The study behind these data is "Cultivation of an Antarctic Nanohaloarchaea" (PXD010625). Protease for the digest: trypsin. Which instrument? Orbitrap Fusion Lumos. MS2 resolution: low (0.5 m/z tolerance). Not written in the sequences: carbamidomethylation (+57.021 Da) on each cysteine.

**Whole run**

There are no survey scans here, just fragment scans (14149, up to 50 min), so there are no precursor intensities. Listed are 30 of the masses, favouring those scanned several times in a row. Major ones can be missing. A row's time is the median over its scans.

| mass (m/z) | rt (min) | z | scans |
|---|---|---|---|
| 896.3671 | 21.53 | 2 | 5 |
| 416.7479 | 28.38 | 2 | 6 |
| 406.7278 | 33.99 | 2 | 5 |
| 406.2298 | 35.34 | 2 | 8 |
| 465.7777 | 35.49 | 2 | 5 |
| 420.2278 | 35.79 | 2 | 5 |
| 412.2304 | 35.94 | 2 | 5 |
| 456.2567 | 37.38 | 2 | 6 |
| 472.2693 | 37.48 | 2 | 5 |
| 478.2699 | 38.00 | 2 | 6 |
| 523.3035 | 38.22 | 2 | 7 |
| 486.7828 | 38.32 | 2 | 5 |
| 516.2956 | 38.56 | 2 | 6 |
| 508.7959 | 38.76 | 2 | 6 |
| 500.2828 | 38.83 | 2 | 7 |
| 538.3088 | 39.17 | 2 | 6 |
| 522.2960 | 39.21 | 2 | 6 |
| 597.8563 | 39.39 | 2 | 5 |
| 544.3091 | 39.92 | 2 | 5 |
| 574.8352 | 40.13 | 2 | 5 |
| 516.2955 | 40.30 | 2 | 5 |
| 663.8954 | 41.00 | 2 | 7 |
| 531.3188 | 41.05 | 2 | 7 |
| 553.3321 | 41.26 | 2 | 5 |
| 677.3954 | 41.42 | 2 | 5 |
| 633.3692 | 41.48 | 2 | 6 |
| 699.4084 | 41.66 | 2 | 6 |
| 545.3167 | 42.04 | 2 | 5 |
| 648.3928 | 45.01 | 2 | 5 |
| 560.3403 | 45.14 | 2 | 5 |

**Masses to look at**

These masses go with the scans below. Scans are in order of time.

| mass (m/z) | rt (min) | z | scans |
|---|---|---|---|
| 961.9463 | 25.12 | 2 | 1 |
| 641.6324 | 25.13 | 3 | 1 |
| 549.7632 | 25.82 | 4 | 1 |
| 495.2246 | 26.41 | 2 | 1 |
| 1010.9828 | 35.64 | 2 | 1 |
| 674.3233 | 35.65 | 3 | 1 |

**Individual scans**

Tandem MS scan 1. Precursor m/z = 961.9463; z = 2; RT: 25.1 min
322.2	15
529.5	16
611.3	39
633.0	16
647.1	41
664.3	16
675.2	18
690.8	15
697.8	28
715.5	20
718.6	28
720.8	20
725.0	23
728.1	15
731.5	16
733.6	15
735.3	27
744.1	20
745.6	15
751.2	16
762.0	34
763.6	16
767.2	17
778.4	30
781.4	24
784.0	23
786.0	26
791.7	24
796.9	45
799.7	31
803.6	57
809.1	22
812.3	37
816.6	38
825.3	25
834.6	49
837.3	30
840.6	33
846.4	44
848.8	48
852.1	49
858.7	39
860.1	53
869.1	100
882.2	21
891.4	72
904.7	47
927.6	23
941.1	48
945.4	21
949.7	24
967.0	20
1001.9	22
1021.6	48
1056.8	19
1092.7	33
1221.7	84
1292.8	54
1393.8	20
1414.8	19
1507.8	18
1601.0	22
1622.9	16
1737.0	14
Candidate peptides:
#1 AHLGEREVEAEATNDGGAP (high, 99%)
Peaks accounted for:
m/z 322.2: b3
m/z 611.3: b11 2+
m/z 647.1: b12 2+
m/z 664.3: b6
m/z 812.3: b15 2+
m/z 840.6: b16 2+
m/z 869.1: b17 2+
m/z 904.7: b18 2+
m/z 1021.6: b9
m/z 1092.7: b10
m/z 1221.7: b11
m/z 1292.8: b12
m/z 1393.8: b13
m/z 1507.8: b14
m/z 1622.9: b15
m/z 1737.0: b17

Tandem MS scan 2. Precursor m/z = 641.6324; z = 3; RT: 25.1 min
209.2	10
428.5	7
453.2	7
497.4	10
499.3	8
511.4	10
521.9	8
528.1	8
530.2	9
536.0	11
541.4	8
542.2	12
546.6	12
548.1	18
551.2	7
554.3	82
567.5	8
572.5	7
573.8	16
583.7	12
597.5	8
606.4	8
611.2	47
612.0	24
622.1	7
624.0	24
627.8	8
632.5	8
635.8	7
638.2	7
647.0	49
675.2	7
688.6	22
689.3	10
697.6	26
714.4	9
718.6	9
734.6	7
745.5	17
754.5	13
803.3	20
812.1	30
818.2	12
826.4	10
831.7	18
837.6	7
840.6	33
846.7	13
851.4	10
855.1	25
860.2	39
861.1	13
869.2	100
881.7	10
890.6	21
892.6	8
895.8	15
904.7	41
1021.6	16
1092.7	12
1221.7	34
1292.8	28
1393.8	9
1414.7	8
The same neutral mass as scan 1, at another charge and at about the same time. The peaks in common include scan 1's b11 2+, b12, b12 2+, b13, b15 2+, b16 2+, b17 2+ and b18 2+.
Candidate peptides:
#1 AHLGEREVEAEATNDGGAP (high, 99%)
Peaks accounted for:
m/z 209.2: b2
m/z 511.4: b9 2+
m/z 530.2: y6
m/z 611.2: b11 2+
m/z 635.8: p-H2O 3+
m/z 647.0: b12 2+
m/z 688.6: b13-H2O 2+
m/z 697.6: b13 2+
m/z 745.5: b14-H2O 2+
m/z 754.5: b14 2+
m/z 812.1: b15 2+
m/z 831.7: b16-H2O 2+ or y9
m/z 840.6: b16 2+
m/z 860.2: b17-H2O 2+
m/z 869.2: b17 2+
m/z 892.6: b8
m/z 895.8: b18-H2O 2+
m/z 904.7: b18 2+
m/z 1021.6: b9
m/z 1092.7: b10
m/z 1221.7: b11
m/z 1292.8: b12
m/z 1393.8: b13

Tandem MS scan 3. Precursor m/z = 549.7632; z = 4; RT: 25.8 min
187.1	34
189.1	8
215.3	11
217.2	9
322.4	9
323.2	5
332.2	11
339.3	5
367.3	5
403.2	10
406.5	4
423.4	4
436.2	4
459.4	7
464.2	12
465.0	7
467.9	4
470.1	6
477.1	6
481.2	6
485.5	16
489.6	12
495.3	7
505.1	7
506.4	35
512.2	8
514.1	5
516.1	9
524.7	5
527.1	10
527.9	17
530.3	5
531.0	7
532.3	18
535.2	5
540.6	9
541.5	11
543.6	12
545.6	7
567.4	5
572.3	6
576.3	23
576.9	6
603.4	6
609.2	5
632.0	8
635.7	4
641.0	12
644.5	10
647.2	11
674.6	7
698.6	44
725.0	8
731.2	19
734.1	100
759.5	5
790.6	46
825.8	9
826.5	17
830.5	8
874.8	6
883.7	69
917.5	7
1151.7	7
Candidate peptides:
#1 TLSEDALADEPHSADGKFHR (high, 99%)
Peaks accounted for:
m/z 187.1: a2
m/z 215.3: b2
m/z 403.2: a4
m/z 489.6: y13 3+
m/z 527.9: y9 2+
m/z 576.3: y10 2+
m/z 641.0: y11 2+
m/z 644.5: y5
m/z 698.6: y12 2+
m/z 725.0: y13-H2O 2+
m/z 734.1: y13 2+
m/z 759.5: y6
m/z 790.6: y14 2+
m/z 825.8: y15 2+
m/z 830.5: y7
m/z 883.7: y16 2+
m/z 917.5: y8
m/z 1151.7: y10

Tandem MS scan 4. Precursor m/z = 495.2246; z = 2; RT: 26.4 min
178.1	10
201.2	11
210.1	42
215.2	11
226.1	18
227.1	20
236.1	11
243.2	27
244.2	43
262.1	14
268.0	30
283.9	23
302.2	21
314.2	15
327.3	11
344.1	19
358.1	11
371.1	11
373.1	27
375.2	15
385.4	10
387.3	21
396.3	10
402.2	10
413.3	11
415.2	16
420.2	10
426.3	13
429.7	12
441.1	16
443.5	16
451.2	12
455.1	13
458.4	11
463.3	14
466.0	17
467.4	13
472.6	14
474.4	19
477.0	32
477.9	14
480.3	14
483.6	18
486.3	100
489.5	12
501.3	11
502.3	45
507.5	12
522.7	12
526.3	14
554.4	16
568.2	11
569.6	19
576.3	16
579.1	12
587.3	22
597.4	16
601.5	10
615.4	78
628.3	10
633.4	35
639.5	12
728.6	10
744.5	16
Candidate peptides:
#1 IDDAAELEN (low, 55%)
Peaks accounted for:
m/z 201.2: a2
m/z 262.1: y2
m/z 344.1: b3
m/z 375.2: y3
m/z 415.2: b4
m/z 597.4: b6-H2O
m/z 615.4: b6

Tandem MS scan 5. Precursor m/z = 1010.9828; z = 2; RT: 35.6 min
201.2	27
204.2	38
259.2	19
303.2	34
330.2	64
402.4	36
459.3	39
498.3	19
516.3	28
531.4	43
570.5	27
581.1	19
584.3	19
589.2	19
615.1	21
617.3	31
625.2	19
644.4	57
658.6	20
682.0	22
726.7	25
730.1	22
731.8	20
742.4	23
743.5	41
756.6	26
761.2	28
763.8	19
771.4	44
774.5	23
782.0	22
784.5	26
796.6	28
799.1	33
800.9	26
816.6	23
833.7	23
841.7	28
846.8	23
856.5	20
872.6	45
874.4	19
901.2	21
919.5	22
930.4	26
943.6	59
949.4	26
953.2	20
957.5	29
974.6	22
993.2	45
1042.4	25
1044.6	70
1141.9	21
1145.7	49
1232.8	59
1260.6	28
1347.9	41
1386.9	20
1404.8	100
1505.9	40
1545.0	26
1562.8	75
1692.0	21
Candidate peptides:
#1 [Acetyl]-SAEEGTGDSTTAEVIEVVGK (high, 99%)
Peaks accounted for:
m/z 201.2: b2
m/z 204.2: y2
m/z 303.2: y3
m/z 330.2: b3
m/z 402.4: y4
m/z 459.3: b4
m/z 498.3: b5-H2O
m/z 516.3: b5
m/z 531.4: y5
m/z 589.2: a6
m/z 617.3: b6
m/z 644.4: y6
m/z 743.5: y7
m/z 771.4: b8-H2O
m/z 782.0: y16 2+
m/z 846.8: y17 2+
m/z 872.6: y8
m/z 943.6: y9
m/z 949.4: a10
m/z 1044.6: y10
m/z 1145.7: y11
m/z 1232.8: y12
m/z 1260.6: b13-H2O
m/z 1347.9: y13
m/z 1386.9: y14-H2O
m/z 1404.8: y14
m/z 1505.9: y15
m/z 1562.8: y16
m/z 1692.0: y17

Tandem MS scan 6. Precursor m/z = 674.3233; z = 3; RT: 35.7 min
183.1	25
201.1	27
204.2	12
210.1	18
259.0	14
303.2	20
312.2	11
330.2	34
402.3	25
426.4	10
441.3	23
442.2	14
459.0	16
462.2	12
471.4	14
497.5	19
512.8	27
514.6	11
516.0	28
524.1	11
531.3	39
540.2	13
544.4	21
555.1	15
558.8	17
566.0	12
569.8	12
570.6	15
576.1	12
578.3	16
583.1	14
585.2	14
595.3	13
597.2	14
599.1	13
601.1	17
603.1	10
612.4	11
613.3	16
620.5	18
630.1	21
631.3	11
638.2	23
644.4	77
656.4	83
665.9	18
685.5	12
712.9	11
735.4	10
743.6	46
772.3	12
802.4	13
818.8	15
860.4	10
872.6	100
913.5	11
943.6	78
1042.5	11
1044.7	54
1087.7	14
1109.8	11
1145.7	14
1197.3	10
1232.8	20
Same neutral mass as scan 5, at another charge and at about the same time. The peaks in common include scan 5's y5, y6, y7, y8, y9, y10, y11 and y12.
Candidate peptides:
#1 [Acetyl]-SAEEGTGDSTTAEVIEVVGK (high, 99%)
Peaks accounted for:
m/z 183.1: b2-H2O
m/z 201.1: b2
m/z 204.2: y2
m/z 303.2: y3
m/z 312.2: b3-H2O
m/z 330.2: b3
m/z 402.3: y4
m/z 441.3: b4-H2O
m/z 531.3: y5
m/z 644.4: y6
m/z 656.4: b7-H2O
m/z 743.6: y7
m/z 872.6: y8
m/z 943.6: y9
m/z 1044.7: y10
m/z 1145.7: y11
m/z 1232.8: y12

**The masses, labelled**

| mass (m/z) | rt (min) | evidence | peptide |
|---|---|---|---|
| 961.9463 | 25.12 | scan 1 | AHLGEREVEAEATNDGGAP |
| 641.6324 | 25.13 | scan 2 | AHLGEREVEAEATNDGGAP |
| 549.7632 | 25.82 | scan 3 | TLSEDALADEPHSADGKFHR |
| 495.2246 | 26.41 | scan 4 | IDDAAELEN (uncertain) |
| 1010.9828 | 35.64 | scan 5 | [Acetyl]-SAEEGTGDSTTAEVIEVVGK |
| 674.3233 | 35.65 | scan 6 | [Acetyl]-SAEEGTGDSTTAEVIEVVGK |